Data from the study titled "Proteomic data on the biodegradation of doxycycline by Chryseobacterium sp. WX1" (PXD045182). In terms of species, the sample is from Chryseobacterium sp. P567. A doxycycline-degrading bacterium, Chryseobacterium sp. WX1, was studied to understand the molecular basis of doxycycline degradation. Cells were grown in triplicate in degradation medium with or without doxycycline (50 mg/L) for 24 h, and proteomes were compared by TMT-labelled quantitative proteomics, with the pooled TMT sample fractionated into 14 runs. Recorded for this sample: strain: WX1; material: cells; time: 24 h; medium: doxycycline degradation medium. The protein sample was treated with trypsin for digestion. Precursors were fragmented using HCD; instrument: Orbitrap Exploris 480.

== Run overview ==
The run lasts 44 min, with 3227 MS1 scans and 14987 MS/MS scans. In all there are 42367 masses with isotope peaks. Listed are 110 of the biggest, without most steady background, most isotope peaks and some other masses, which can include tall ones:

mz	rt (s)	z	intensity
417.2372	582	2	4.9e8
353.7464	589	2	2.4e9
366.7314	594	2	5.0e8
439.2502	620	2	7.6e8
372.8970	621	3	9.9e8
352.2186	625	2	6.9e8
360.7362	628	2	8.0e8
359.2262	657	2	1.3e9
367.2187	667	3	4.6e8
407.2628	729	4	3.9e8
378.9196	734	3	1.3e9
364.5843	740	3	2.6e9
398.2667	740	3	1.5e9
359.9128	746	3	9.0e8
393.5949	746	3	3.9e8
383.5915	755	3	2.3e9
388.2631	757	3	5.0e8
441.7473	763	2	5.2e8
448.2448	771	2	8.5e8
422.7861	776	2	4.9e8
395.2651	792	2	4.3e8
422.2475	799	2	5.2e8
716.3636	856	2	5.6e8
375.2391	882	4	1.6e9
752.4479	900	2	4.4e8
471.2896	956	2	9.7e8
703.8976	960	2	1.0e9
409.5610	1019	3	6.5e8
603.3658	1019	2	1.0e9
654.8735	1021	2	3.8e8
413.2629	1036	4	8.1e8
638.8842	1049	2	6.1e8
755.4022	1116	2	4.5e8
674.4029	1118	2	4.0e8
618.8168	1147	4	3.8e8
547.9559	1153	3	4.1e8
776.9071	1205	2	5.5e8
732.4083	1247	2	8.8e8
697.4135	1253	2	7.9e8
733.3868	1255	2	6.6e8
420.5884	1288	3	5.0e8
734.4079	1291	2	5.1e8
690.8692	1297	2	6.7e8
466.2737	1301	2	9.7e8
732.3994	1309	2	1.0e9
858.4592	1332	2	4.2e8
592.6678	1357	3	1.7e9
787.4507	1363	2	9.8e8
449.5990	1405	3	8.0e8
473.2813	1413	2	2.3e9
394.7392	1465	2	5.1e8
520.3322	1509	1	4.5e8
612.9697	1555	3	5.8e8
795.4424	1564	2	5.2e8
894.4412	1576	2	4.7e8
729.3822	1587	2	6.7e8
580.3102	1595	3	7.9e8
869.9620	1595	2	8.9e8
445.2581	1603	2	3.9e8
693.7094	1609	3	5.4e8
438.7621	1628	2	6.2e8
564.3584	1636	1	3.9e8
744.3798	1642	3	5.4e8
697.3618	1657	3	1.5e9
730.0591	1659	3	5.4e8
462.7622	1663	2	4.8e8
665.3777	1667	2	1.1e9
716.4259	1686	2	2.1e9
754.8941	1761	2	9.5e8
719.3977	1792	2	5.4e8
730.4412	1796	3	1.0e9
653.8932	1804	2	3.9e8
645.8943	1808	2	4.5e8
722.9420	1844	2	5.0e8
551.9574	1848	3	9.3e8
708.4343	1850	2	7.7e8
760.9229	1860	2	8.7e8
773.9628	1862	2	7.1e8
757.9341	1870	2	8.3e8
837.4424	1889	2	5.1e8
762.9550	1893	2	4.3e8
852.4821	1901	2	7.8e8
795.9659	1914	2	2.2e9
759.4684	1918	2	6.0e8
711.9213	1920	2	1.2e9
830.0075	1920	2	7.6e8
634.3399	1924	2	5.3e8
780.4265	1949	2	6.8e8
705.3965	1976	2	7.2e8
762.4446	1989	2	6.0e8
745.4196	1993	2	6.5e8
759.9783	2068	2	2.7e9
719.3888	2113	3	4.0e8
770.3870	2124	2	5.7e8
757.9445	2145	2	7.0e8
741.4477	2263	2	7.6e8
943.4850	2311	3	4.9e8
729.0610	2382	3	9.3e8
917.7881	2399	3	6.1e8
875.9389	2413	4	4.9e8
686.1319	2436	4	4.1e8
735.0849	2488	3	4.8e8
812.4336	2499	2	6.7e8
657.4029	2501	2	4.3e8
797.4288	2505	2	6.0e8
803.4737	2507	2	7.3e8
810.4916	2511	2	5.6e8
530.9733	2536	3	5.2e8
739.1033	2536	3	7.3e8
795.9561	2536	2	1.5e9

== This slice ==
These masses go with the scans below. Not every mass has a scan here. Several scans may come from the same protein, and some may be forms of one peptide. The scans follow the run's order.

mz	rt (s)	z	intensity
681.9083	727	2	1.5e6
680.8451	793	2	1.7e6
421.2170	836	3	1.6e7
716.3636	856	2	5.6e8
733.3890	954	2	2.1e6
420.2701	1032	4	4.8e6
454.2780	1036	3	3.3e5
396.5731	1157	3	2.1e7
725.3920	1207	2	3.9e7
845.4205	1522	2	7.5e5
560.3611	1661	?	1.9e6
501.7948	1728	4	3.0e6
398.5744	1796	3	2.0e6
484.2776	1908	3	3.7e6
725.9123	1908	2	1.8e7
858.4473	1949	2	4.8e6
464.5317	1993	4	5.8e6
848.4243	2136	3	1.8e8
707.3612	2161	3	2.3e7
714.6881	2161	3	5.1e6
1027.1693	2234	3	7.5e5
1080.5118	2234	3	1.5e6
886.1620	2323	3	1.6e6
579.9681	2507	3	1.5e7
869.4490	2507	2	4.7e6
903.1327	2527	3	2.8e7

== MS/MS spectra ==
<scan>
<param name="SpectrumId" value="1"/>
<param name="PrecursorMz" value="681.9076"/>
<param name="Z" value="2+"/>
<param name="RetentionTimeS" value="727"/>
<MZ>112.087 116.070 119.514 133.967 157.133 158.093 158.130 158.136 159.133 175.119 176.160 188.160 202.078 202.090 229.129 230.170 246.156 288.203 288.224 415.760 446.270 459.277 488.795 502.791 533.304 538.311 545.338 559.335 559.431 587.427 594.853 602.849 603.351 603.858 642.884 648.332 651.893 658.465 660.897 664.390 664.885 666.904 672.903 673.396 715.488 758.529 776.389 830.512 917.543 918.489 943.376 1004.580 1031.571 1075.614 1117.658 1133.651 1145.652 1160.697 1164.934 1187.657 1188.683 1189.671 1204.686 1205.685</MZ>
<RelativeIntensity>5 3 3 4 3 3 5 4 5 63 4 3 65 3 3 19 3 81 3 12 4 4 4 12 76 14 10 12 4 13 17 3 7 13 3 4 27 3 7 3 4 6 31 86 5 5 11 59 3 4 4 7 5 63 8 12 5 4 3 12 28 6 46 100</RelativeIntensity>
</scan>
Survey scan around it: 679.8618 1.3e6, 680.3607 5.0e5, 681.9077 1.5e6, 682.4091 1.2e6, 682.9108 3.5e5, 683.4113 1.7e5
Ions assigned: 175.12 [y1 +R], 246.16 [y2 +A], 446.27 [y4 +SI], 533.30 [y5 +S], 648.33 [y6 +D], 776.39 [y7 +Q], 587.43 [b1 +(+229.16)-K(+229.16)], 715.49 [b2 +Q], 830.51 [b3 +D], 917.54 [b4 +S], 459.28 [b4++], 1004.58 [b5 +S], 502.79 [b5++], 1117.66 [b6 +I], 559.34 [b6++], 594.85 [b7++ +A], 158.09 [y1-NH3], 229.13 [y2-NH3], 559.43 [a1], 672.90 [precursor-H2O++], 673.40 [precursor-NH3++], 112.09 [imm(R-NH3)], 230.17 [tag ion]
Interpretation: (+229.16)-K(+229.16)QDSSIAR
Posterior probability: 99%
Protein: Large ribosomal subunit protein uL22 (rplV, A0A0N0ZX59, Chryseobacterium indologenes)

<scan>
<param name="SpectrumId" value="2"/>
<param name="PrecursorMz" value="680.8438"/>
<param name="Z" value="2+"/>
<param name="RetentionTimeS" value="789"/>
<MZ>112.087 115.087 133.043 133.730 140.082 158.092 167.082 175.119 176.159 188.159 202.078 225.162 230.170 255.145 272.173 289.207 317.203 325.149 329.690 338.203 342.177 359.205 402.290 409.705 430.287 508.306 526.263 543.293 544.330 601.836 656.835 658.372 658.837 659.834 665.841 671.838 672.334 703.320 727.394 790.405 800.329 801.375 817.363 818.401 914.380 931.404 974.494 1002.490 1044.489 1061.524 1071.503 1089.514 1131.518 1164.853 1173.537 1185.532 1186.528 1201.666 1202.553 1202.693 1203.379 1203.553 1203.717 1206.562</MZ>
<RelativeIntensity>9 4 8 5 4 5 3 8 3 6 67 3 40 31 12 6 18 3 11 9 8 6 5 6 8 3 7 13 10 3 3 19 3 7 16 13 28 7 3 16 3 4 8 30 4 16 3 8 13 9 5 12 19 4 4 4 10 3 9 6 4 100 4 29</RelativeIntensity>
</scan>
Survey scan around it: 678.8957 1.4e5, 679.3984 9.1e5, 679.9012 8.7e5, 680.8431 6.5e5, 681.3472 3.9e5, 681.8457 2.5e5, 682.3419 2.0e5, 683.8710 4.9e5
Ions assigned: 175.12 [y1 +R], 272.17 [y2 +P], 359.21 [y3 +S], 543.29 [y5 +PS], 703.32 [y6 +C(+57.02)], 817.36 [y7 +N], 931.40 [y8 +N], 1044.49 [y9 +L], 317.20 [b1 +(+229.16)-S], 430.29 [b2 +L], 544.33 [b3 +N], 658.37 [b4 +N], 818.40 [b5 +C(+57.02)], 1002.49 [b7 +PS], 1089.51 [b8 +S], 158.09 [y1-NH3], 255.15 [y2-NH3], 342.18 [y3-NH3], 526.26 [y5-NH3], 800.33 [y7-NH3], 914.38 [y8-NH3], 801.38 [b5-NH3], 1071.50 [b8-H2O], 289.21 [a1], 402.29 [a2], 790.41 [a5], 974.49 [a7], 1061.52 [a8], 671.84 [precursor-H2O++], 672.33 [precursor-NH3++], 112.09 [imm(R-NH3)], 133.04 [imm(C(cam))], 230.17 [tag ion]
Interpretation: (+229.16)-SLNNC(+57.02)PSSPR
Posterior probability: 99%
Protein: Large ribosomal subunit protein uL22 (rplV, A0A0N0ZX59, Chryseobacterium indologenes)

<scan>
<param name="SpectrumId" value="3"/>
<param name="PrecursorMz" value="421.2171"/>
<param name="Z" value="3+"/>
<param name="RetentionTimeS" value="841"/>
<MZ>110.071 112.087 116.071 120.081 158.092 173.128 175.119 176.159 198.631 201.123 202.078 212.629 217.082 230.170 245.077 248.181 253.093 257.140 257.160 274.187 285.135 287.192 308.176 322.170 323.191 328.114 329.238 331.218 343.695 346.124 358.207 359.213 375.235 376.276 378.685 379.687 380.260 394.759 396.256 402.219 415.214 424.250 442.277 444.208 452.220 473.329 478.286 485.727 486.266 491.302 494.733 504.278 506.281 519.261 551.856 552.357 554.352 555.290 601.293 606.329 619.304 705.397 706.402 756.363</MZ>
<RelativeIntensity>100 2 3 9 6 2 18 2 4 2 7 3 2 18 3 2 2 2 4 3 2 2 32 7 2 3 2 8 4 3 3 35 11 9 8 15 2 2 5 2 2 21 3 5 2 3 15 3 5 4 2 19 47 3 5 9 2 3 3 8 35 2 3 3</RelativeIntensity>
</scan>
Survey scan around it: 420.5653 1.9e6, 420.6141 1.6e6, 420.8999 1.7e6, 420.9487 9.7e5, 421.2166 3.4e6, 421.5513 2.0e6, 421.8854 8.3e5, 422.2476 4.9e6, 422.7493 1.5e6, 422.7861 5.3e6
Ions assigned: 175.12 [y1 +R], 274.19 [y2 +V], 375.24 [y3 +T], 504.28 [y4 +E], 619.30 [y5 +D], 756.36 [y6 +H], 378.69 [y6++], 452.22 [y7++ +F], 359.21 [b1 +(+229.16)-E], 506.28 [b2 +F], 322.17 [b3++ +H], 379.69 [b4++ +D], 444.21 [b5++ +E], 494.73 [b6++ +T], 158.09 [y1-NH3], 257.16 [y2-NH3], 358.21 [y3-NH3], 486.27 [y4-H2O], 601.29 [y5-H2O], 485.73 [b6-H2O++], 331.22 [a1], 478.29 [a2], 415.21 [precursor-H2O+++], 173.13 [int(TV-CO)], 201.12 [int(TV)], 217.08 [int(DE-CO)], 245.08 [int(DE)], 253.09 [int(HD)], 257.14 [int(FH-CO)], 285.14 [int(FH)], 328.11 [int(DET-H2O)], 346.12 [int(DET)], 110.07 [imm(H)], 112.09 [imm(R-NH3)], 120.08 [imm(F)], 230.17 [tag ion]
Interpretation: (+229.16)-EFHDETVR
Posterior probability: 99%
Protein: asparagine synthase (glutamine-hydrolyzing) (EU348_15350, A0A411DQ89, Chryseobacterium indologenes)

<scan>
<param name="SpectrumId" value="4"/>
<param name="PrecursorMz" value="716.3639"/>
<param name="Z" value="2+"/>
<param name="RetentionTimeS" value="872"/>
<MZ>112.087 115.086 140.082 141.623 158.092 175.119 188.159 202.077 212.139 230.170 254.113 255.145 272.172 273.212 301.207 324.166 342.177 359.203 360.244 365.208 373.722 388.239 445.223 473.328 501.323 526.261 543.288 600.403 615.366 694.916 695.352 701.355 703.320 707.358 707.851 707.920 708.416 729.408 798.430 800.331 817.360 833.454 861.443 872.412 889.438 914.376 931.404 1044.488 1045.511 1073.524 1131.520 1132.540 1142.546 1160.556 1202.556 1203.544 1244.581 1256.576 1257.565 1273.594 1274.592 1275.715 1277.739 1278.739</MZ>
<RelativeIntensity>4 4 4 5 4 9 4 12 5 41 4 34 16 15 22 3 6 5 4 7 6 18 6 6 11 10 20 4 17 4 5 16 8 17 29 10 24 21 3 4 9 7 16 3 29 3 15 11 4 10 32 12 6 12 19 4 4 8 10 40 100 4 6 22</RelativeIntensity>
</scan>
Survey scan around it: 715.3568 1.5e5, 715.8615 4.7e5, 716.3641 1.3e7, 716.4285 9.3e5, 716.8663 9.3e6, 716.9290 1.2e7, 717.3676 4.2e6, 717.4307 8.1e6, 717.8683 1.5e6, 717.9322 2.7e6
Against scan 2, this peptide measures about 71.04 Da heavier. Shared peaks include that scan's y1, y2, y3, y5, y6, y7, y8 and y9. Shifted by that mass: scan 2's b1 to 388.24 (b2 here), b2 to 501.32 (b3 here), b3 to 615.37 (b4 here), b4 to 729.41 (b5 here), b5 to 889.44 (b6 here).
Ions assigned: 175.12 [y1 +R], 272.17 [y2 +P], 359.20 [y3 +S], 543.29 [y5 +PS], 703.32 [y6 +C(+57.02)], 817.36 [y7 +N], 931.40 [y8 +N], 1044.49 [y9 +L], 1131.52 [y10 +S], 301.21 [b1 +(+229.16)-A], 388.24 [b2 +S], 501.32 [b3 +L], 615.37 [b4 +N], 729.41 [b5 +N], 889.44 [b6 +C(+57.02)], 1073.52 [b8 +PS], 1160.56 [b9 +S], 158.09 [y1-NH3], 255.15 [y2-NH3], 342.18 [y3-NH3], 526.26 [y5-NH3], 800.33 [y7-NH3], 914.38 [y8-NH3], 872.41 [b6-NH3], 1142.55 [b9-H2O], 273.21 [a1], 360.24 [a2], 473.33 [a3], 861.44 [a6], 707.36 [precursor-H2O++], 707.85 [precursor-NH3++], 112.09 [imm(R-NH3)], 230.17 [tag ion]
Interpretation: (+229.16)-ASLNNC(+57.02)PSSPR
Posterior probability: 99%
Protein: Large ribosomal subunit protein uL22 (rplV, A0A0N0ZX59, Chryseobacterium indologenes)

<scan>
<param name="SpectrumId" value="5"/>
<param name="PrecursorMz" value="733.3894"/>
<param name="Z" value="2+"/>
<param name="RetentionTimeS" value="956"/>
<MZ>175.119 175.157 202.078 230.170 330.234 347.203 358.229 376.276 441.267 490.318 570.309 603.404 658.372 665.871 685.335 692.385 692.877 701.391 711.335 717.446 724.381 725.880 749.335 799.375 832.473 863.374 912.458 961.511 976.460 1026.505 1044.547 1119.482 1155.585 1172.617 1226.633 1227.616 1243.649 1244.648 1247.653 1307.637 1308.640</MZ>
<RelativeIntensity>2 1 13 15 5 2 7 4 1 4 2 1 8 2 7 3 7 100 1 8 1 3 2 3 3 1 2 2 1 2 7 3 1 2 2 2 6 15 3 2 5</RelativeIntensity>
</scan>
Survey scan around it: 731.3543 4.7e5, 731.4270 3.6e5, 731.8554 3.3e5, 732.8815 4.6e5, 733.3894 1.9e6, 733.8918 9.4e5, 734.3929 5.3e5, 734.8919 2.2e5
Ions assigned: 376.28 [y1 +K(+229.16)], 490.32 [y2 +N], 603.40 [y3 +I], 717.45 [y4 +N], 832.47 [y5 +D], 961.51 [y6 +E], 358.23 [b1 +(+229.16)-Q], 749.34 [b4 +M(+15.99)ED], 863.37 [b5 +N], 976.46 [b6 +I], 1044.55 [y7-CH4SO], 441.27 [b2-CH4SO], 570.31 [b3-CH4SO], 685.34 [b4-CH4SO], 799.38 [b5-CH4SO], 912.46 [b6-CH4SO], 1026.51 [b7-CH4SO], 330.23 [a1], 701.39 [precursor-CH4SO++], 724.38 [precursor-H2O++], 230.17 [tag ion]
Interpretation: (+229.16)-QM(+15.99)EDNINK(+229.16)
Posterior probability: 99%
Protein: Probable ATP-binding protein YbiT (EG352_10890, A0A4U8VNH4, Chryseobacterium indologenes)

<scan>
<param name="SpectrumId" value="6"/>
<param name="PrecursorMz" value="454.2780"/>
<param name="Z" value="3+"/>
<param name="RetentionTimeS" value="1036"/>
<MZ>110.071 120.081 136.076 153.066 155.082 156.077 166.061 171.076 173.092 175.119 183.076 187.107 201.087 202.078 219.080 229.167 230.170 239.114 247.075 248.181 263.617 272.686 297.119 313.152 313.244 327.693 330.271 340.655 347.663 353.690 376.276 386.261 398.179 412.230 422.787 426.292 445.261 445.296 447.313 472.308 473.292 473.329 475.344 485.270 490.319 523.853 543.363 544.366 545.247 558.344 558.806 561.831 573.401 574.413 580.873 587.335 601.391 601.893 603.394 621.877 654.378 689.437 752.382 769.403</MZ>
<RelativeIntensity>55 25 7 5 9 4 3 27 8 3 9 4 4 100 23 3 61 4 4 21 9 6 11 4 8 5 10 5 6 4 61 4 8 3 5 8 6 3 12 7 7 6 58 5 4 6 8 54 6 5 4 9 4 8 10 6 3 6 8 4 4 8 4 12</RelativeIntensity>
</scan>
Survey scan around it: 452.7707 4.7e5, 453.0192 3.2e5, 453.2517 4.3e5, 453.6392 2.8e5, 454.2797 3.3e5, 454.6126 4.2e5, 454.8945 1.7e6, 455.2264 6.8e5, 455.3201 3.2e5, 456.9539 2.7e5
Ions assigned: 376.28 [y1 +K(+229.16)], 475.34 [y2 +V], 574.41 [y3 +V], 689.44 [y4 +D], 523.85 [y5++ +K(+229.16)], 580.87 [y6++ +N], 201.09 [b2 +EA], 183.08 [b2-H2O], 297.12 [b3-H2O], 654.38 [b4-H2O], 327.69 [b4-H2O++], 769.40 [b5-H2O], 173.09 [a2], 587.34 [int(NK(+229.16)D)], 230.17 [tag ion]
Interpretation: EANK(+229.16)DVVK(+229.16)
Posterior probability: 99%
Protein: Large ribosomal subunit protein uL22 (rplV, A0A0N0ZX59, Chryseobacterium indologenes)

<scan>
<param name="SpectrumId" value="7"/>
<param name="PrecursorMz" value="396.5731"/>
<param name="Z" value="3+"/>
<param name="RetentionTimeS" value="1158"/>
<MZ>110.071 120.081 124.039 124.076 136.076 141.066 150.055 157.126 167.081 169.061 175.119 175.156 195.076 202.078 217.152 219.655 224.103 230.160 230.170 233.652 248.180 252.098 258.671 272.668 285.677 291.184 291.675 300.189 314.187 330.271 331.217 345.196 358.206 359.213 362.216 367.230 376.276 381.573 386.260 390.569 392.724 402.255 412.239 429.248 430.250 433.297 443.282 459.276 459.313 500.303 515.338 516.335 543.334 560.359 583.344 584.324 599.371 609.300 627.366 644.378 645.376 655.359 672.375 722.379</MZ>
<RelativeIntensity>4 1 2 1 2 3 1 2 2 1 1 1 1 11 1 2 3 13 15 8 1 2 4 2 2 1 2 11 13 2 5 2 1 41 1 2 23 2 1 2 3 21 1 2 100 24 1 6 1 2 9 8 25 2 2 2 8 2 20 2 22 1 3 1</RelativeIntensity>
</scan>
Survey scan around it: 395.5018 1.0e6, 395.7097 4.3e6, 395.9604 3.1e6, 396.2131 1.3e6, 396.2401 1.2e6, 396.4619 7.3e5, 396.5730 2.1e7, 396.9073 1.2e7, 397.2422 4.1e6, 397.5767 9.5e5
Ions assigned: 376.28 [y1 +K(+229.16)], 433.30 [y2 +G], 217.15 [y2++], 516.34 [y3 +T(-18.01)], 258.67 [y3++], 645.38 [y4 +E], 359.21 [b1 +(+229.16)-E], 430.25 [b2 +A], 543.33 [b3 +L], 672.38 [b4 +E], 627.37 [y4-H2O], 314.19 [y4-H2O++], 412.24 [b2-H2O], 331.22 [a1], 402.26 [a2], 515.34 [a3], 644.38 [a4], 390.57 [precursor-H2O+++], 141.07 [int(T(-18.01)G)], 230.17 [tag ion]
Interpretation: (+229.16)-EALET(-18.01)GK(+229.16)
Posterior probability: 90%
Protein: Aspartate ammonia-lyase (aspA, A0A411DQZ0, Chryseobacterium indologenes)

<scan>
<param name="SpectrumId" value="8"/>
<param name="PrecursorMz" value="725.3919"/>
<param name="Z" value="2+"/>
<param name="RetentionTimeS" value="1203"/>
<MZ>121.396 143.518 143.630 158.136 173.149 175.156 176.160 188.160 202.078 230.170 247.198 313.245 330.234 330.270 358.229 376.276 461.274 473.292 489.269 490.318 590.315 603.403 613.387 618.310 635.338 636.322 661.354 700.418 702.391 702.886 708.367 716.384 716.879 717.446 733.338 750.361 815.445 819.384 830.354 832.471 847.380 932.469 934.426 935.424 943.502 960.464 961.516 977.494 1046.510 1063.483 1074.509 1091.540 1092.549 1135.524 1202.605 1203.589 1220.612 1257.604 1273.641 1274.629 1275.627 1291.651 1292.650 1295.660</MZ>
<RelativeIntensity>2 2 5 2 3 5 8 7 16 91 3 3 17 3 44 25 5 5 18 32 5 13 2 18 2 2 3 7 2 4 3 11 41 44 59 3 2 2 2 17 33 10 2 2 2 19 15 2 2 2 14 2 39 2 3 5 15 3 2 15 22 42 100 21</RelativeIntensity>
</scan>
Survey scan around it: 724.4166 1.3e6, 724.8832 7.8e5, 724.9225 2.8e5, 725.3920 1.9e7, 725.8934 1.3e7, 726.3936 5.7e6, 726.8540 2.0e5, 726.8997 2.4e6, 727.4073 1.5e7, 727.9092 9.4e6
Compared with scan 5, the neutral mass is about 16.00 Da lighter. The peaks in common include that scan's b1, y1, y2, y3, y4, y5 and y6. Shifted by that mass: scan 5's b4 to 733.34, b5 to 847.38, b6 to 960.46.
Ions assigned: 376.28 [y1 +K(+229.16)], 490.32 [y2 +N], 603.40 [y3 +I], 717.45 [y4 +N], 832.47 [y5 +D], 961.52 [y6 +E], 1092.55 [y7 +M], 358.23 [b1 +(+229.16)-Q], 489.27 [b2 +M], 618.31 [b3 +E], 733.34 [b4 +D], 847.38 [b5 +N], 960.46 [b6 +I], 1074.51 [b7 +N], 473.29 [y2-NH3], 700.42 [y4-NH3], 815.45 [y5-NH3], 943.50 [y6-H2O], 830.35 [b5-NH3], 330.23 [a1], 461.27 [a2], 590.32 [a3], 819.38 [a5], 932.47 [a6], 1046.51 [a7], 716.38 [precursor-H2O++], 716.88 [precursor-NH3++], 230.17 [tag ion]
Interpretation: (+229.16)-QMEDNINK(+229.16)
Posterior probability: 99%
Protein: Probable ATP-binding protein YbiT (EG352_10890, A0A4U8VNH4, Chryseobacterium indologenes)

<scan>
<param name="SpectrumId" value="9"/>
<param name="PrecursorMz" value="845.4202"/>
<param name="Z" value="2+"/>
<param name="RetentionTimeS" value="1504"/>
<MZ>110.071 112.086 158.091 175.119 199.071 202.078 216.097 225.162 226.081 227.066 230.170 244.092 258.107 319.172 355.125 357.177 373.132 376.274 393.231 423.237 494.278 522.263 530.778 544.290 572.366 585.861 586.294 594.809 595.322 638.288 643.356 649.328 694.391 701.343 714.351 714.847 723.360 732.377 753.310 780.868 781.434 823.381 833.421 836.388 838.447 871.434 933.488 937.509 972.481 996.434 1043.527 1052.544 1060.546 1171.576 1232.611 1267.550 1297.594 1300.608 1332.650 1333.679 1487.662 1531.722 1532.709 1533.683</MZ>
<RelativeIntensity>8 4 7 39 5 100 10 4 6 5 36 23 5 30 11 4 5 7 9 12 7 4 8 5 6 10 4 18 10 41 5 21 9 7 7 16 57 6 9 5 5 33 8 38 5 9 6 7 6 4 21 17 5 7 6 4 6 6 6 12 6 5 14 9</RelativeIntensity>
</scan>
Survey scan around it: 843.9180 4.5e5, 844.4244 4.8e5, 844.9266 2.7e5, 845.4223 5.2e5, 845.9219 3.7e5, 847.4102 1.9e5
Ions assigned: 175.12 [y1 +R], 319.17 [y3 +GS], 638.29 [y6 +GFD], 753.31 [y7 +D], 996.43 [y10 +SGV], 1297.59 [y13 +TTV], 393.23 [b1 +(+229.16)-Y], 494.28 [b2 +T], 595.32 [b3 +T], 694.39 [b4 +V], 781.43 [b5 +S], 838.45 [b6 +G], 937.51 [b7 +V], 1052.54 [b8 +D], 158.09 [y1-NH3], 112.09 [imm(R-NH3)], 230.17 [tag ion]
Interpretation: (+229.16)-YTTVSGVDGFDGSR
Posterior probability: 99%
Protein: Ferredoxin--NADP reductase (EU348_15390, A0A411DQ48, Chryseobacterium indologenes)

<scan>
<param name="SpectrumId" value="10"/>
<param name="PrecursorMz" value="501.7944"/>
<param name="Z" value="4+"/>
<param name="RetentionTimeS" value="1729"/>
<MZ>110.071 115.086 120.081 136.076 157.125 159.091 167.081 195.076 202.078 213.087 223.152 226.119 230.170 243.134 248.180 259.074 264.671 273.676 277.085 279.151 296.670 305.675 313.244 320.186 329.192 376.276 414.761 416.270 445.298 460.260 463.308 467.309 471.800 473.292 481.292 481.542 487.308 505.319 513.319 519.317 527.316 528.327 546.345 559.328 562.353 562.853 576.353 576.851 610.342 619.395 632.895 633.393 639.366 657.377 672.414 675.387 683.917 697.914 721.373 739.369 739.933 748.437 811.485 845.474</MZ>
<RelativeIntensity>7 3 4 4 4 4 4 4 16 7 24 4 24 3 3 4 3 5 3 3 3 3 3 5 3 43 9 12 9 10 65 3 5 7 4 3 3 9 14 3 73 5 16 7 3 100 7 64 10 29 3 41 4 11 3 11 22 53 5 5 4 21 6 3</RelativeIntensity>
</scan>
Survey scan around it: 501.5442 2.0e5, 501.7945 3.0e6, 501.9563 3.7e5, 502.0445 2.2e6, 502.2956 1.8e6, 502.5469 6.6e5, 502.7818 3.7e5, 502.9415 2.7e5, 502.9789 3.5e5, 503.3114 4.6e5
Ions assigned: 376.28 [y1 +K(+229.16)], 463.31 [y2 +S], 610.34 [y3 +M(+15.99)], 305.68 [y3++], 460.26 [b2 +(+229.16)-TE], 559.33 [b3 +V], 672.41 [b4 +L], 414.76 [b5++ +R], 527.32 [b7++ +PQ], 576.85 [b8++ +V], 633.39 [b9++ +L], 697.91 [b10++ +E], 445.30 [y2-H2O], 223.15 [y2-H2O++], 546.35 [y3-CH4SO], 273.68 [y3-CH4SO++], 296.67 [y3-H2O++], 675.39 [y4-CH4SO], 721.37 [y4-H2O], 811.49 [b5-NH3], 226.12 [int(PQ)], 243.13 [int(LE)], 259.07 [int(EM(+15.99)-H2O)], 277.09 [int(EM(+15.99))], 230.17 [tag ion]
Interpretation: (+229.16)-TEVLRPQVLEM(+15.99)SK(+229.16)
Posterior probability: 99%
Protein: asparagine synthase (glutamine-hydrolyzing) (EU348_15350, A0A411DQ89, Chryseobacterium indologenes)

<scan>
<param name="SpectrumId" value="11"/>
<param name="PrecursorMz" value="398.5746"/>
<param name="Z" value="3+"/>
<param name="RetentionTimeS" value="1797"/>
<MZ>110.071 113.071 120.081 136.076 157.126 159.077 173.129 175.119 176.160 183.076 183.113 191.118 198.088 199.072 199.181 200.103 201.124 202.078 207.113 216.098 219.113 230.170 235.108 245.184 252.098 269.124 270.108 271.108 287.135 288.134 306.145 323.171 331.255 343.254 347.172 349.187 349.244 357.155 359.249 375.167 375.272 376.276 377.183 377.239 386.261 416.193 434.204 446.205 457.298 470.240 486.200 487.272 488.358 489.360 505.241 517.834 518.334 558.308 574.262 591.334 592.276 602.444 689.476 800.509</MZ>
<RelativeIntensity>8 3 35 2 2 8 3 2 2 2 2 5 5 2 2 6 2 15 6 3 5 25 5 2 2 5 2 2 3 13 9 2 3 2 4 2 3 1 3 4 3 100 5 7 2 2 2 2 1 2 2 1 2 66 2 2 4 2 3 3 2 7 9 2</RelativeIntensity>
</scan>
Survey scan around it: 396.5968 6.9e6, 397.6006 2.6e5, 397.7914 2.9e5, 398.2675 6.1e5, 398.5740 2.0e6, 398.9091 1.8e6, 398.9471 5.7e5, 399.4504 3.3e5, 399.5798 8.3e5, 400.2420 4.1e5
Ions assigned: 376.28 [y1 +K(+229.16)], 489.36 [y2 +I], 245.18 [y2++], 602.44 [y3 +L], 689.48 [y4 +S], 159.08 [b2 +AS], 306.15 [b3 +F], 377.18 [b4 +A], 505.24 [b5 +Q], 592.28 [b6 +S], 359.25 [y1-NH3], 800.51 [y5-NH3], 288.13 [b3-H2O], 574.26 [b6-H2O], 349.19 [a4], 173.13 [int(SL-CO)], 183.11 [int(SL-H2O)], 191.12 [int(FA-CO)], 198.09 [int(QS-H2O)], 200.10 [int(AQ)], 201.12 [int(SL)], 207.11 [int(SF-CO)], 216.10 [int(QS)], 219.11 [int(FA)], 235.11 [int(SF)], 269.12 [int(AQS-H2O)], 287.14 [int(AQS)], 347.17 [int(FAQ)], 434.20 [int(SFAQ)], 120.08 [imm(F)], 230.17 [tag ion]
Interpretation: ASFAQSLIK(+229.16)
Posterior probability: 99%
Protein: Probable ATP-binding protein YbiT (EG352_10890, A0A4U8VNH4, Chryseobacterium indologenes)

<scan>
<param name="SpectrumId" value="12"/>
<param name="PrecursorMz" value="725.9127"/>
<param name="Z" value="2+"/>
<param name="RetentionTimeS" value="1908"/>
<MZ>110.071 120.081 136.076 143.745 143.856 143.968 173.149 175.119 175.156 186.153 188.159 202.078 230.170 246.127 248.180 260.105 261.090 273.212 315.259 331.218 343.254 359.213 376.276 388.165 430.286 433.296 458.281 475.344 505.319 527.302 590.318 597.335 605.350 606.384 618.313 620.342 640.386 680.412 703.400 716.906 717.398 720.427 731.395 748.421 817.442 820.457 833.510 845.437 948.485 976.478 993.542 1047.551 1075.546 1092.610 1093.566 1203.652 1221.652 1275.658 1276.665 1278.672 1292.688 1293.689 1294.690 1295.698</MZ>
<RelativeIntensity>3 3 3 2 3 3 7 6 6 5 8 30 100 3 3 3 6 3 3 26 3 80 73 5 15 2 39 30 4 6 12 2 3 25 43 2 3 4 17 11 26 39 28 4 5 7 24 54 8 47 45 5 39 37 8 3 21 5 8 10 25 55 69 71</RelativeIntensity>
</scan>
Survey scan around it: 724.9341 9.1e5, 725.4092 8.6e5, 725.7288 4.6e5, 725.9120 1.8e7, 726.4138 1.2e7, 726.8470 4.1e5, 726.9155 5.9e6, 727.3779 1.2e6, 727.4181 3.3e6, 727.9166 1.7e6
Ions assigned: 376.28 [y1 +K(+229.16)], 475.34 [y2 +V], 606.38 [y3 +M], 720.43 [y4 +N], 833.51 [y5 +L], 993.54 [y6 +C(+57.02)], 1092.61 [y7 +V], 359.21 [b1 +(+229.16)-E], 458.28 [b2 +V], 618.31 [b3 +C(+57.02)], 731.40 [b4 +L], 845.44 [b5 +N], 976.48 [b6 +M], 1075.55 [b7 +V], 703.40 [y4-NH3], 331.22 [a1], 430.29 [a2], 590.32 [a3], 817.44 [a5], 948.49 [a6], 1047.55 [a7], 716.91 [precursor-H2O++], 717.40 [precursor-NH3++], 260.11 [int(VC(+57.02))], 388.17 [int(C(+57.02)LN)], 230.17 [tag ion]
Interpretation: (+229.16)-EVC(+57.02)LNMVK(+229.16)
Posterior probability: 99%
Protein: Aspartate ammonia-lyase (aspA, A0A411DQZ0, Chryseobacterium indologenes)

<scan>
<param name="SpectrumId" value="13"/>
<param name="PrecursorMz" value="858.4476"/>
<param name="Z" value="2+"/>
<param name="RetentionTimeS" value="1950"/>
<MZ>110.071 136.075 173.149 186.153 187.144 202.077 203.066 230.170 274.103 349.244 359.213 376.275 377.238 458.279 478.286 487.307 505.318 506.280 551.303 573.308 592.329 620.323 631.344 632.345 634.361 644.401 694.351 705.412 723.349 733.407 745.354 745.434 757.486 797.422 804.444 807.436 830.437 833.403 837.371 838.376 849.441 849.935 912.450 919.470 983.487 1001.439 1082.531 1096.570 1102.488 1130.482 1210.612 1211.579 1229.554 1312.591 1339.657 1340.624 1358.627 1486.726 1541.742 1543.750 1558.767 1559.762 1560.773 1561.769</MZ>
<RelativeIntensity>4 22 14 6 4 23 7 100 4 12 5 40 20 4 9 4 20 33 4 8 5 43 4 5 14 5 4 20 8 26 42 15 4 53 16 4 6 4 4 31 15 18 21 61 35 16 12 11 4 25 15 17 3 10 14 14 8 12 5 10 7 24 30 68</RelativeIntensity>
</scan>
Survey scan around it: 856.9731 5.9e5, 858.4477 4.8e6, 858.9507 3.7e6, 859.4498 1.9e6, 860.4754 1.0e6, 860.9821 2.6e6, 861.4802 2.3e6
Ions assigned: 376.28 [y1 +K(+229.16)], 505.32 [y2 +E], 634.36 [y3 +E], 797.42 [y4 +Y], 912.45 [y5 +D], 983.49 [y6 +A], 1096.57 [y7 +I], 1210.61 [y8 +N], 1339.66 [y9 +E], 377.24 [b1 +(+229.16)-F], 506.28 [b2 +E], 620.32 [b3 +N], 733.41 [b4 +I], 804.44 [b5 +A], 919.47 [b6 +D], 1082.53 [b7 +Y], 1211.58 [b8 +E], 1340.62 [b9 +E], 487.31 [y2-H2O], 349.24 [a1], 478.29 [a2], 592.33 [a3], 705.41 [a4], 849.44 [precursor-H2O++], 849.94 [precursor-NH3++], 136.08 [imm(Y)], 230.17 [tag ion]
Interpretation: (+229.16)-FENIADYEEK(+229.16)
Posterior probability: 99%
Protein: Ferredoxin--NADP reductase (EU348_15390, A0A411DQ48, Chryseobacterium indologenes)

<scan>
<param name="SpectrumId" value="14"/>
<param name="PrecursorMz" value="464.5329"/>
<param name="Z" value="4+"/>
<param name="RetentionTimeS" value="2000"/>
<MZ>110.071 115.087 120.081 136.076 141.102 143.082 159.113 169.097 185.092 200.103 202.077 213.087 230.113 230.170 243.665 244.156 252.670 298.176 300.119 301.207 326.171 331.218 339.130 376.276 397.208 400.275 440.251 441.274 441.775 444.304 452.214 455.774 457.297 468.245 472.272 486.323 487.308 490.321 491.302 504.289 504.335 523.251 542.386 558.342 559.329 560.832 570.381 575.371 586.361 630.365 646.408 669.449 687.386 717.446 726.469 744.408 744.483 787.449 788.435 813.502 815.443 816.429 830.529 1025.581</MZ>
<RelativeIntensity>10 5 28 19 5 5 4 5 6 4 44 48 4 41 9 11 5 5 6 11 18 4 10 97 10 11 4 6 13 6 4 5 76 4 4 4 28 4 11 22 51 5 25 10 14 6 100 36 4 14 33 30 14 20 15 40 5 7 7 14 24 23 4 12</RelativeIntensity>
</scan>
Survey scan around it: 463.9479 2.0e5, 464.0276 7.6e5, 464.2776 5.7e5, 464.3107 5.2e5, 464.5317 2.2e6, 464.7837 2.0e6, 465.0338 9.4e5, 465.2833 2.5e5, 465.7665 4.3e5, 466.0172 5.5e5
Ions assigned: 376.28 [y1 +K(+229.16)], 504.34 [y2 +Q], 252.67 [y2++], 575.37 [y3 +A], 646.41 [y4 +A], 717.45 [y5 +A], 830.53 [y6 +L], 301.21 [b1 +(+229.16)-A], 400.28 [b2 +V], 457.30 [b3 +G], 570.38 [b4 +L], 669.45 [b5 +V], 726.47 [b6 +G], 813.50 [b7 +S], 1025.58 [b9 +PD], 486.32 [y2-H2O], 487.31 [y2-NH3], 244.16 [y2-NH3++], 558.34 [y3-NH3], 542.39 [a4], 115.09 [int(AA-CO)], 143.08 [int(AA)], 185.09 [int(SP)], 200.10 [int(AQ)], 213.09 [int(PD)], 300.12 [int(SPD)], 326.17 [int(PDL)], 397.21 [int(PDLA)], 468.25 [int(PDLAA)], 230.17 [tag ion]
Interpretation: (+229.16)-AVGLVGSPDLAAAQK(+229.16)
Posterior probability: 99%
Protein: asparagine synthase (glutamine-hydrolyzing) (EU348_15350, A0A411DQ89, Chryseobacterium indologenes)

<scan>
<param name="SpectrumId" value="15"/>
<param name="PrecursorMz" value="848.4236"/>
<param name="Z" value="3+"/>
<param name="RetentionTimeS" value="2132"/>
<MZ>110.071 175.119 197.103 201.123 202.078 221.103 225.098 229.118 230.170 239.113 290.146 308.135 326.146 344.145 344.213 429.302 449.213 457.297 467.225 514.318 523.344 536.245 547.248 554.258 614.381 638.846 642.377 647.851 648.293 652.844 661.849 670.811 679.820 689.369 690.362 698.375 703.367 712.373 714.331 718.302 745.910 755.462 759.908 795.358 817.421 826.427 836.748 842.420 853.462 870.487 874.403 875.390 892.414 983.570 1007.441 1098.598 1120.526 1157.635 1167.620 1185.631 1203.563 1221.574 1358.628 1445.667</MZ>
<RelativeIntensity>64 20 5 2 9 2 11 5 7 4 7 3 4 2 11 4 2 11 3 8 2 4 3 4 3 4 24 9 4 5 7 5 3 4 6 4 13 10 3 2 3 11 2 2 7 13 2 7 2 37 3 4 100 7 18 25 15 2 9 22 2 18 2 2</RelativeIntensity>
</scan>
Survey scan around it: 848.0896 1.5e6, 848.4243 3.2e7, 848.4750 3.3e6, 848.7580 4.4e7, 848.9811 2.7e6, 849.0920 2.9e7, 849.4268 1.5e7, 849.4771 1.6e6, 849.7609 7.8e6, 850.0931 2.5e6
Ions assigned: 175.12 [y1 +R], 290.15 [y2 +D], 547.25 [y4 +QE], 648.29 [y5 +T], 795.36 [y6 +F], 892.41 [y7 +P], 1007.44 [y8 +D], 1120.53 [y9 +I], 1221.57 [y10 +T], 1358.63 [y11 +H], 679.82 [y11++], 1445.67 [y12 +S], 344.21 [b1 +(+229.16)-N], 457.30 [b2 +I], 514.32 [b3 +G], 642.38 [b4 +Q], 755.46 [b5 +I], 870.49 [b6 +D], 983.57 [b7 +I], 1098.60 [b8 +D], 1185.63 [b9 +S], 661.85 [b10++ +H], 712.37 [b11++ +T], 826.43 [b13++ +ID], 874.40 [y7-H2O], 875.39 [y7-NH3], 1203.56 [y10-H2O], 670.81 [y11-H2O++], 714.33 [y12-H2O++], 853.46 [b6-NH3], 1167.62 [b9-H2O], 652.84 [b10-H2O++], 703.37 [b11-H2O++], 759.91 [b12-H2O++], 817.42 [b13-H2O++], 429.30 [a2], 614.38 [a4], 1157.64 [a9], 842.42 [precursor-H2O+++], 197.10 [int(SH-CO)], 201.12 [int(ID-CO)], 221.10 [int(HT-H2O)], 225.10 [int(SH)], 229.12 [int(ID)], 239.11 [int(HT)], 308.14 [int(SHT-H2O)], 326.15 [int(SHT)], 344.15 [int(DID)], 467.23 [int(HTID)], 718.30 [int(PFTQED)], 110.07 [imm(H)], 230.17 [tag ion]
Interpretation: (+229.16)-NIGQIDIDSHTIDPFTQEDR
Posterior probability: 99%
Protein: GAF domain-containing protein (EU348_16355, A0A411DQM6, Chryseobacterium indologenes)

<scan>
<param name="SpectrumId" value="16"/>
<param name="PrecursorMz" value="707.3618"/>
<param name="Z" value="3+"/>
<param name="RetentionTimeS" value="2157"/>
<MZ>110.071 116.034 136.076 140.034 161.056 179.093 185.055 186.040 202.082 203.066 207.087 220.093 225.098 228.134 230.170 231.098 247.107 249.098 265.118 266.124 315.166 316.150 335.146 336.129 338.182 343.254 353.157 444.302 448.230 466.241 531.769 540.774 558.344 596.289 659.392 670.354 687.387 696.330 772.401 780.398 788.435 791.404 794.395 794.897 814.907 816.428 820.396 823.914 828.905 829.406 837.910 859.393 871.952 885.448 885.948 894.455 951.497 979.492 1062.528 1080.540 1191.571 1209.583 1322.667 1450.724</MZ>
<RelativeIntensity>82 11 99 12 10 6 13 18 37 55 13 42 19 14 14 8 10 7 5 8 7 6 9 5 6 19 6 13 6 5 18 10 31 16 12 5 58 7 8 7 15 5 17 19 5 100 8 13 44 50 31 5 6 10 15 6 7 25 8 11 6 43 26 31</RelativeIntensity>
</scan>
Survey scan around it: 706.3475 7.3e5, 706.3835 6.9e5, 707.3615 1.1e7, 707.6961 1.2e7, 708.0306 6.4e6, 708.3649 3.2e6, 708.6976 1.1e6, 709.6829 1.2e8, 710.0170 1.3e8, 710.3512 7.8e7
Ions assigned: 220.09 [y2 +NS], 670.35 [y6], 343.25 [b1 +(+229.16)-L], 444.30 [b2 +T], 558.34 [b3 +N], 687.39 [b4 +E], 816.43 [b5 +E], 979.49 [b6 +Y], 1080.54 [b7 +T], 1209.58 [b8 +E], 1322.67 [b9 +I], 1450.72 [b10 +Q], 794.40 [b11++ +H], 837.91 [b12++ +S], 894.46 [b13++ +I], 202.08 [y2-H2O], 203.07 [y2-NH3], 315.17 [y3-H2O], 316.15 [y3-NH3], 780.40 [y7-H2O], 1062.53 [b7-H2O], 1191.57 [b8-H2O], 828.91 [b12-H2O++], 829.41 [b12-NH3++], 885.45 [b13-H2O++], 885.95 [b13-NH3++], 659.39 [a4], 788.44 [a5], 951.50 [a6], 207.09 [int(HS-H2O)], 225.10 [int(HS)], 228.13 [int(IN)], 231.10 [int(TE)], 247.11 [int(YT-H2O)], 265.12 [int(YT)], 266.12 [int(QH)], 335.15 [int(QHS-H2O)], 338.18 [int(HSI)], 353.16 [int(QHS)], 466.24 [int(IQHS)], 110.07 [imm(H)], 136.08 [imm(Y)], 230.17 [tag ion], 794.90 [b11++ iso1]
Interpretation: (+229.16)-LTNEEYTEIQHSIINS
Posterior probability: 99%
Protein: HIT family protein (EU348_20200, A0A411DSL3, Chryseobacterium indologenes)

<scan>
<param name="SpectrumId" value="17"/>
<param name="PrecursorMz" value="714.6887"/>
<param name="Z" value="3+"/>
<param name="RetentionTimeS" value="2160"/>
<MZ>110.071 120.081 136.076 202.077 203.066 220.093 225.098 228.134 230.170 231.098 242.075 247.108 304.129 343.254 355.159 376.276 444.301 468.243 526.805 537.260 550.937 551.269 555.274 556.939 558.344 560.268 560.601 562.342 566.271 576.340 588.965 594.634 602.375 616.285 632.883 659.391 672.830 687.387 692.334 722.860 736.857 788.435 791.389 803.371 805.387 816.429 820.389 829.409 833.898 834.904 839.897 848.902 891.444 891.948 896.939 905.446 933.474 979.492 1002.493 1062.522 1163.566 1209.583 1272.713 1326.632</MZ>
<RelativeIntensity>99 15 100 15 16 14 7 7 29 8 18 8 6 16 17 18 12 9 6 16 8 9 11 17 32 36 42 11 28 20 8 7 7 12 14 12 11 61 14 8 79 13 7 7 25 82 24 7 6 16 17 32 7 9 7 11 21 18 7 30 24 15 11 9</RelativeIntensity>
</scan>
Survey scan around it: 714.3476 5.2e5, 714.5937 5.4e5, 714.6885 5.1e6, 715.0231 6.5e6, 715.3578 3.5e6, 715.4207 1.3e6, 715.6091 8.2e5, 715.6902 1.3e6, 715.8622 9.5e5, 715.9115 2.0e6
Ions assigned: none made
Interpretation: no reliable match

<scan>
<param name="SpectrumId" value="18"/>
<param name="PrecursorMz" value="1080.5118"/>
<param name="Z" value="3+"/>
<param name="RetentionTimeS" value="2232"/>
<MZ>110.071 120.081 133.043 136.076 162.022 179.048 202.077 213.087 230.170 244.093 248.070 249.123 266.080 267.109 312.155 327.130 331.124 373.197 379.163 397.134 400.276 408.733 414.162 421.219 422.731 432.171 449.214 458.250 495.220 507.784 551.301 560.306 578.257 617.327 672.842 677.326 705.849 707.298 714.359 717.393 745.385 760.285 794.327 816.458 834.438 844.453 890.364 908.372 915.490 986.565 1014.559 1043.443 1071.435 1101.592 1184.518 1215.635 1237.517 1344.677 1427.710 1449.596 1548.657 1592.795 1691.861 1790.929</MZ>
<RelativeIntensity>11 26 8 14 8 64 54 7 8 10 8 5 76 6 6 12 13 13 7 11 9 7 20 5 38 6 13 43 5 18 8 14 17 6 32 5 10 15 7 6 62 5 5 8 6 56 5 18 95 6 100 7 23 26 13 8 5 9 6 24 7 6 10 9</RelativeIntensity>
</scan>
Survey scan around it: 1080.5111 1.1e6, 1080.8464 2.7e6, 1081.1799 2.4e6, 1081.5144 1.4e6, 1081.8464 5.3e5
Ions assigned: 179.05 [y1 +C(+57.02)], 266.08 [y2 +S], 379.16 [y3 +L], 1237.52 [y10], 1449.60 [y12 +PD], 1548.66 [y13 +V], 400.28 [b2 +(+229.16)-GI], 560.31 [b3 +C(+57.02)], 617.33 [b4 +G], 745.39 [b5 +Q], 844.45 [b6 +V], 915.49 [b7 +A], 1014.56 [b8 +V], 1101.59 [b9 +S], 1215.64 [b10 +N], 1344.68 [b11 +E], 1592.80 [b13 +TF], 1691.86 [b14 +V], 1790.93 [b15 +V], 248.07 [y2-H2O], 1427.71 [b12-H2O], 717.39 [a5], 816.46 [a6], 986.57 [a8], 213.09 [int(PD)], 244.09 [int(NE)], 249.12 [int(TF)], 267.11 [int(HE)], 312.16 [int(VPD)], 331.12 [int(SNE)], 432.17 [int(SNET)], 449.21 [int(PDVH)], 495.22 [int(VHEE)], 578.26 [int(PDVHE)], 707.30 [int(PDVHEE)], 110.07 [imm(H)], 120.08 [imm(F)], 133.04 [imm(C(cam))], 136.08 [imm(Y)], 230.17 [tag ion]
Interpretation: (+229.16)-GIC(+57.02)GQVAVSNETFVVPDVHEESNYLSC(+57.02)
Posterior probability: 99%
Protein: GAF domain-containing protein (EU348_16355, A0A411DQM6, Chryseobacterium indologenes)

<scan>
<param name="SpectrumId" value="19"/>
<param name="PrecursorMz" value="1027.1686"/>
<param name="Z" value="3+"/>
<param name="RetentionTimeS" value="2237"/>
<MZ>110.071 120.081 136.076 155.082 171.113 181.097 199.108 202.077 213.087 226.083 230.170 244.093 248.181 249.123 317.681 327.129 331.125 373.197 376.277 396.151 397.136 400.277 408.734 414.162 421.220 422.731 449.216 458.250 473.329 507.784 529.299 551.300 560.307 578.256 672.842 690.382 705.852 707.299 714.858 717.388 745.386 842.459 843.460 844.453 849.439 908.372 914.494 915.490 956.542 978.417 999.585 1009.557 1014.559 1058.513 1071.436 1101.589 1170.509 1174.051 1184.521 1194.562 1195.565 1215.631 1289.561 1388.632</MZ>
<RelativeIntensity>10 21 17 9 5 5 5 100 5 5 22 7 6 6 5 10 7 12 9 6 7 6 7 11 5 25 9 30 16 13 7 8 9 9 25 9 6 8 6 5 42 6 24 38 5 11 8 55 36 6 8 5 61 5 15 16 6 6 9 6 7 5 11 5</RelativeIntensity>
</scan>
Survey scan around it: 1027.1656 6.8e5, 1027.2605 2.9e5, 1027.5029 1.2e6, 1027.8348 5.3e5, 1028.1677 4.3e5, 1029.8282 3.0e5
Against scan 18, this peptide measures about 160.03 Da lighter. The two peak together, so the shorter may have broken off the longer in the ion source. The peaks in common include that scan's b2, b3, b5, b6, b7, b8, b9 and b10. Moved by the same mass: that scan's y12 to 1289.56 (y11 here), y13 to 1388.63 (y12 here).
Ions assigned: 978.42 [y8], 1289.56 [y11 +PDV], 1388.63 [y12 +V], 400.28 [b2 +(+229.16)-GI], 560.31 [b3 +C(+57.02)], 745.39 [b5 +GQ], 844.45 [b6 +V], 915.49 [b7 +A], 1014.56 [b8 +V], 1101.59 [b9 +S], 1215.63 [b10 +N], 717.39 [a5], 331.13 [int(SNE)], 396.15 [int(HEE)], 449.22 [int(PDVH)], 578.26 [int(PDVHE)], 707.30 [int(PDVHEE)], 110.07 [imm(H)], 120.08 [imm(F)], 136.08 [imm(Y)], 230.17 [tag ion]
Interpretation: (+229.16)-GIC(+57.02)GQVAVSNETFVVPDVHEESNYLS
Posterior probability: 90%
Protein: GAF domain-containing protein (EU348_16355, A0A411DQM6, Chryseobacterium indologenes)

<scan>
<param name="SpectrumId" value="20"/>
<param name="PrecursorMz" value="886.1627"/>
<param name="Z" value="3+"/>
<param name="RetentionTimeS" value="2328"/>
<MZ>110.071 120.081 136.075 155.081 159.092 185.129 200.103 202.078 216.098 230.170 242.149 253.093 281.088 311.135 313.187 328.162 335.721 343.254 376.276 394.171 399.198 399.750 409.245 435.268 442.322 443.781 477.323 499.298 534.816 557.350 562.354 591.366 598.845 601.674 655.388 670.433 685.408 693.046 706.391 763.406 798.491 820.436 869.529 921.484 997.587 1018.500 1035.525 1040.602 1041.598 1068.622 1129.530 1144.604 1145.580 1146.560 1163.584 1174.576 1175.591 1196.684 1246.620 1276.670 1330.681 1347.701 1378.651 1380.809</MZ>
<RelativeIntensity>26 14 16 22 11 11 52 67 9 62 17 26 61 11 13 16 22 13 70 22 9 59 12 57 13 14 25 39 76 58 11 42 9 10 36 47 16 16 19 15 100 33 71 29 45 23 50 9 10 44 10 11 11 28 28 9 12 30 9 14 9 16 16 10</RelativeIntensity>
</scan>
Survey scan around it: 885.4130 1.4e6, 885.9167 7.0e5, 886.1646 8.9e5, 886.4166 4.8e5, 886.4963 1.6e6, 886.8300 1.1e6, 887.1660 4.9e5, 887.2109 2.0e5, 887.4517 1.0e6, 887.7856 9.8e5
Ions assigned: 376.28 [y1 +K(+229.16)], 477.32 [y2 +T], 591.37 [y3 +N], 706.39 [y4 +D], 820.44 [y5 +N], 921.48 [y6 +T], 1035.53 [y7 +N], 1163.58 [y8 +Q], 1276.67 [y9 +L], 1347.70 [y10 +A], 343.25 [b1 +(+229.16)-I], 442.32 [b2 +V], 557.35 [b3 +D], 670.43 [b4 +L], 798.49 [b5 +Q], 869.53 [b6 +A], 997.59 [b7 +Q], 1068.62 [b8 +A], 1196.68 [b9 +Q], 1380.81 [b11 +LA], 1018.50 [y7-NH3], 1145.58 [y8-H2O], 1146.56 [y8-NH3], 1330.68 [y10-NH3], 185.13 [int(LA)], 200.10 [int(QA)], 216.10 [int(NT)], 242.15 [int(LQ)], 313.19 [int(LQA)], 328.16 [int(QAQ)], 399.20 [int(QAQA)], 230.17 [tag ion]
Interpretation: (+229.16)-IVDLQAQAQLALQNTNDNTK(+229.16)
Posterior probability: 99%
Protein: non-specific protein-tyrosine kinase (EU348_16755, A0A411DQV5, Chryseobacterium indologenes)

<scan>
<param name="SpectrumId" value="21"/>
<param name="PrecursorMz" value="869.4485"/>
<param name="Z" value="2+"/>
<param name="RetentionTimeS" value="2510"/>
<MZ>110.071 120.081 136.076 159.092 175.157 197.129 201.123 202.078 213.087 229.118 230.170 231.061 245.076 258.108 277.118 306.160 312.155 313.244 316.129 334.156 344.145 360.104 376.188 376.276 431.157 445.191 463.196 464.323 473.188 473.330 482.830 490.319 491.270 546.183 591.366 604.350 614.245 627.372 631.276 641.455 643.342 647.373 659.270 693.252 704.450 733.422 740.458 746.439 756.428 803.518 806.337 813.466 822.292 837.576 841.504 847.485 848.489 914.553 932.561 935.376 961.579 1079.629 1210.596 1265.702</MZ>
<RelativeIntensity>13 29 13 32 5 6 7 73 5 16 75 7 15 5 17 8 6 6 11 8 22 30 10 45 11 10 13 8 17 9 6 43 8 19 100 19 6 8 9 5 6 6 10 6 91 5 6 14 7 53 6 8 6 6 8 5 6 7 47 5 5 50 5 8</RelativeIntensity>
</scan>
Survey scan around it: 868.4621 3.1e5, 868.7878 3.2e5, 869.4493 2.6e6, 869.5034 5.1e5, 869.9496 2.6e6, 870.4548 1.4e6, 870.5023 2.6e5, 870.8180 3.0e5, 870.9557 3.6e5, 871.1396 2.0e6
Ions assigned: 376.28 [y1 +K(+229.16)], 490.32 [y2 +N], 591.37 [y3 +T], 704.45 [y4 +I], 803.52 [y5 +V], 932.56 [y6 +E], 1079.63 [y7 +F], 1265.70 [y8 +W], 229.12 [b2 +ID], 344.15 [b3 +D], 473.19 [b4 +E], 659.27 [b5 +W], 806.34 [b6 +F], 935.38 [b7 +E], 914.55 [y6-H2O], 201.12 [a2], 445.19 [a4], 631.28 [a5], 231.06 [int(DD)], 245.08 [int(DE)], 277.12 [int(FE)], 306.16 [int(WF-CO)], 316.13 [int(EW)], 334.16 [int(WF)], 360.10 [int(DDE)], 376.19 [int(FEV)], 431.16 [int(DEW)], 463.20 [int(EWF)], 546.18 [int(DDEW)], 120.08 [imm(F)], 159.09 [imm(W)], 230.17 [tag ion]
Interpretation: IDDEWFEVITNK(+229.16)
Posterior probability: 99%
Protein: Ferredoxin--NADP reductase (EU348_15390, A0A411DQ48, Chryseobacterium indologenes)

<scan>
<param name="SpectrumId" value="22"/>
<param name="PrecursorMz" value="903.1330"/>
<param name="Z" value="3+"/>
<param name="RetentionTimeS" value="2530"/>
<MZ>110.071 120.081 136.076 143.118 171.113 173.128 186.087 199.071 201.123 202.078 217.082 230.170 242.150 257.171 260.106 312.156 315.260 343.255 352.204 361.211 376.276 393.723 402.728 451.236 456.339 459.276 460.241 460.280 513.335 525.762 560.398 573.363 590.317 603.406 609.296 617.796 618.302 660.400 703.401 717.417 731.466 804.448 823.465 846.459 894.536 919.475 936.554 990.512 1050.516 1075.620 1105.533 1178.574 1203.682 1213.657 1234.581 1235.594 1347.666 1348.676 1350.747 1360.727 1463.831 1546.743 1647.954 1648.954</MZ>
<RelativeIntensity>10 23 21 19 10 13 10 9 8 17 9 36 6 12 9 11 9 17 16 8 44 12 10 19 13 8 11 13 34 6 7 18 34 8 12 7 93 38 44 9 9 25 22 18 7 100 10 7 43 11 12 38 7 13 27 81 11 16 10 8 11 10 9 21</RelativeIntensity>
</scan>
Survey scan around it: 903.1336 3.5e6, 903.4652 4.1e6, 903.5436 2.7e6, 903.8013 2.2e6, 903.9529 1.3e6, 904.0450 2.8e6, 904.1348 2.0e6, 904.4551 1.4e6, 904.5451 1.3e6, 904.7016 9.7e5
Ions assigned: 376.28 [y1 +K(+229.16)], 513.34 [y2 +H], 257.17 [y2++], 823.47 [y4 +YF], 936.55 [y5 +L], 1213.66 [y8 +GGY], 1360.73 [y9 +F], 361.21 [b1 +(+229.16)-M], 460.28 [b2 +V], 573.36 [b3 +L], 660.40 [b4 +S], 717.42 [b5 +G], 846.46 [b6 +E], 990.51 [b8 +GS], 1105.53 [b9 +D], 1234.58 [b10 +E], 1347.67 [b11 +L], 110.07 [imm(H)], 120.08 [imm(F)], 136.08 [imm(Y)], 230.17 [tag ion], 1348.68 [b11 iso1]
Interpretation: (+229.16)-MVLSGEGSDELFGGYLYFHK(+229.16)
Posterior probability: 99%
Protein: asparagine synthase (glutamine-hydrolyzing) (EU348_15350, A0A411DQ89, Chryseobacterium indologenes)

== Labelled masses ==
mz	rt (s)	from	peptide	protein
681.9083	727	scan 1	(+229.16)-K(+229.16)QDSSIAR	rplV
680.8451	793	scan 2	(+229.16)-SLNNC(+57.02)PSSPR	rplV
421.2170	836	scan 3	(+229.16)-EFHDETVR	asparagine synthase (glutamine-hydrolyzing) (A0A411DQ89)
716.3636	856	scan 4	(+229.16)-ASLNNC(+57.02)PSSPR	rplV
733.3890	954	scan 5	(+229.16)-QM(+15.99)EDNINK(+229.16)	Probable ATP-binding protein YbiT (A0A4U8VNH4)
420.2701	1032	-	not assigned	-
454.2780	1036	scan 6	EANK(+229.16)DVVK(+229.16)	rplV
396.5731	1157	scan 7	(+229.16)-EALET(-18.01)GK(+229.16)	aspA
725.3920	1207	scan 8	(+229.16)-QMEDNINK(+229.16)	Probable ATP-binding protein YbiT (A0A4U8VNH4)
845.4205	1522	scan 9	(+229.16)-YTTVSGVDGFDGSR	Ferredoxin--NADP reductase (A0A411DQ48)
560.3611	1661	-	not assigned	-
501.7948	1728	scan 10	(+229.16)-TEVLRPQVLEM(+15.99)SK(+229.16)	asparagine synthase (glutamine-hydrolyzing) (A0A411DQ89)
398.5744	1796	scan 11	ASFAQSLIK(+229.16)	Probable ATP-binding protein YbiT (A0A4U8VNH4)
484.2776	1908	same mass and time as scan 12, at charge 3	(+229.16)-EVC(+57.02)LNMVK(+229.16)	aspA
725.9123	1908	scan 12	(+229.16)-EVC(+57.02)LNMVK(+229.16)	aspA
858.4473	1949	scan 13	(+229.16)-FENIADYEEK(+229.16)	Ferredoxin--NADP reductase (A0A411DQ48)
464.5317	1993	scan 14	(+229.16)-AVGLVGSPDLAAAQK(+229.16)	asparagine synthase (glutamine-hydrolyzing) (A0A411DQ89)
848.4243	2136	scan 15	(+229.16)-NIGQIDIDSHTIDPFTQEDR	GAF domain-containing protein (A0A411DQM6)
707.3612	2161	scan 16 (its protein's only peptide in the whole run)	(+229.16)-LTNEEYTEIQHSIINS	HIT family protein (A0A411DSL3) (rests on one peptide)
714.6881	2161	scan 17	not assigned	-
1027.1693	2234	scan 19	(+229.16)-GIC(+57.02)GQVAVSNETFVVPDVHEESNYLS	GAF domain-containing protein (A0A411DQM6)
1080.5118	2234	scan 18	(+229.16)-GIC(+57.02)GQVAVSNETFVVPDVHEESNYLSC(+57.02)	GAF domain-containing protein (A0A411DQM6)
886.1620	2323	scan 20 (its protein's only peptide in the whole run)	(+229.16)-IVDLQAQAQLALQNTNDNTK(+229.16)	non-specific protein-tyrosine kinase (A0A411DQV5) (rests on one peptide)
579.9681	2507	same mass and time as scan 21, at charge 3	IDDEWFEVITNK(+229.16)	Ferredoxin--NADP reductase (A0A411DQ48)
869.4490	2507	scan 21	IDDEWFEVITNK(+229.16)	Ferredoxin--NADP reductase (A0A411DQ48)
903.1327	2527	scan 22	(+229.16)-MVLSGEGSDELFGGYLYFHK(+229.16)	asparagine synthase (glutamine-hydrolyzing) (A0A411DQ89)

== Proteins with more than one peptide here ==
- Scans 1, 2, 4 and 6: 4 peptides of Large ribosomal subunit protein uL22 (rplV, A0A0N0ZX59, Chryseobacterium indologenes). These scans cover residues 5-12 and 14-32 of its 132 residues.
- Scans 3, 10, 14 and 22: 4 peptides of asparagine synthase (glutamine-hydrolyzing) (EU348_15350, A0A411DQ89, Chryseobacterium indologenes). These scans cover residues 14-26, 272-286, 344-363 and 369-376 of its 555 residues.
- Scans 5, 8 and 11: 2 peptides of Probable ATP-binding protein YbiT (EG352_10890, A0A4U8VNH4, Chryseobacterium indologenes). These scans cover residues 272-279 and 287-295 of its 643 residues.
- Scans 7 and 12: 2 peptides of Aspartate ammonia-lyase (aspA, A0A411DQZ0, Chryseobacterium indologenes). These scans cover residues 397-404 and 428-434 of its 466 residues.
- Scans 9, 13 and 21: 3 peptides of Ferredoxin--NADP reductase (EU348_15390, A0A411DQ48, Chryseobacterium indologenes). These scans cover residues 92-103, 128-137 and 326-339 of its 351 residues.
- Scans 15, 18 and 19: 3 peptides of GAF domain-containing protein (EU348_16355, A0A411DQM6, Chryseobacterium indologenes). These scans cover residues 72-98 and 116-135 of its 149 residues.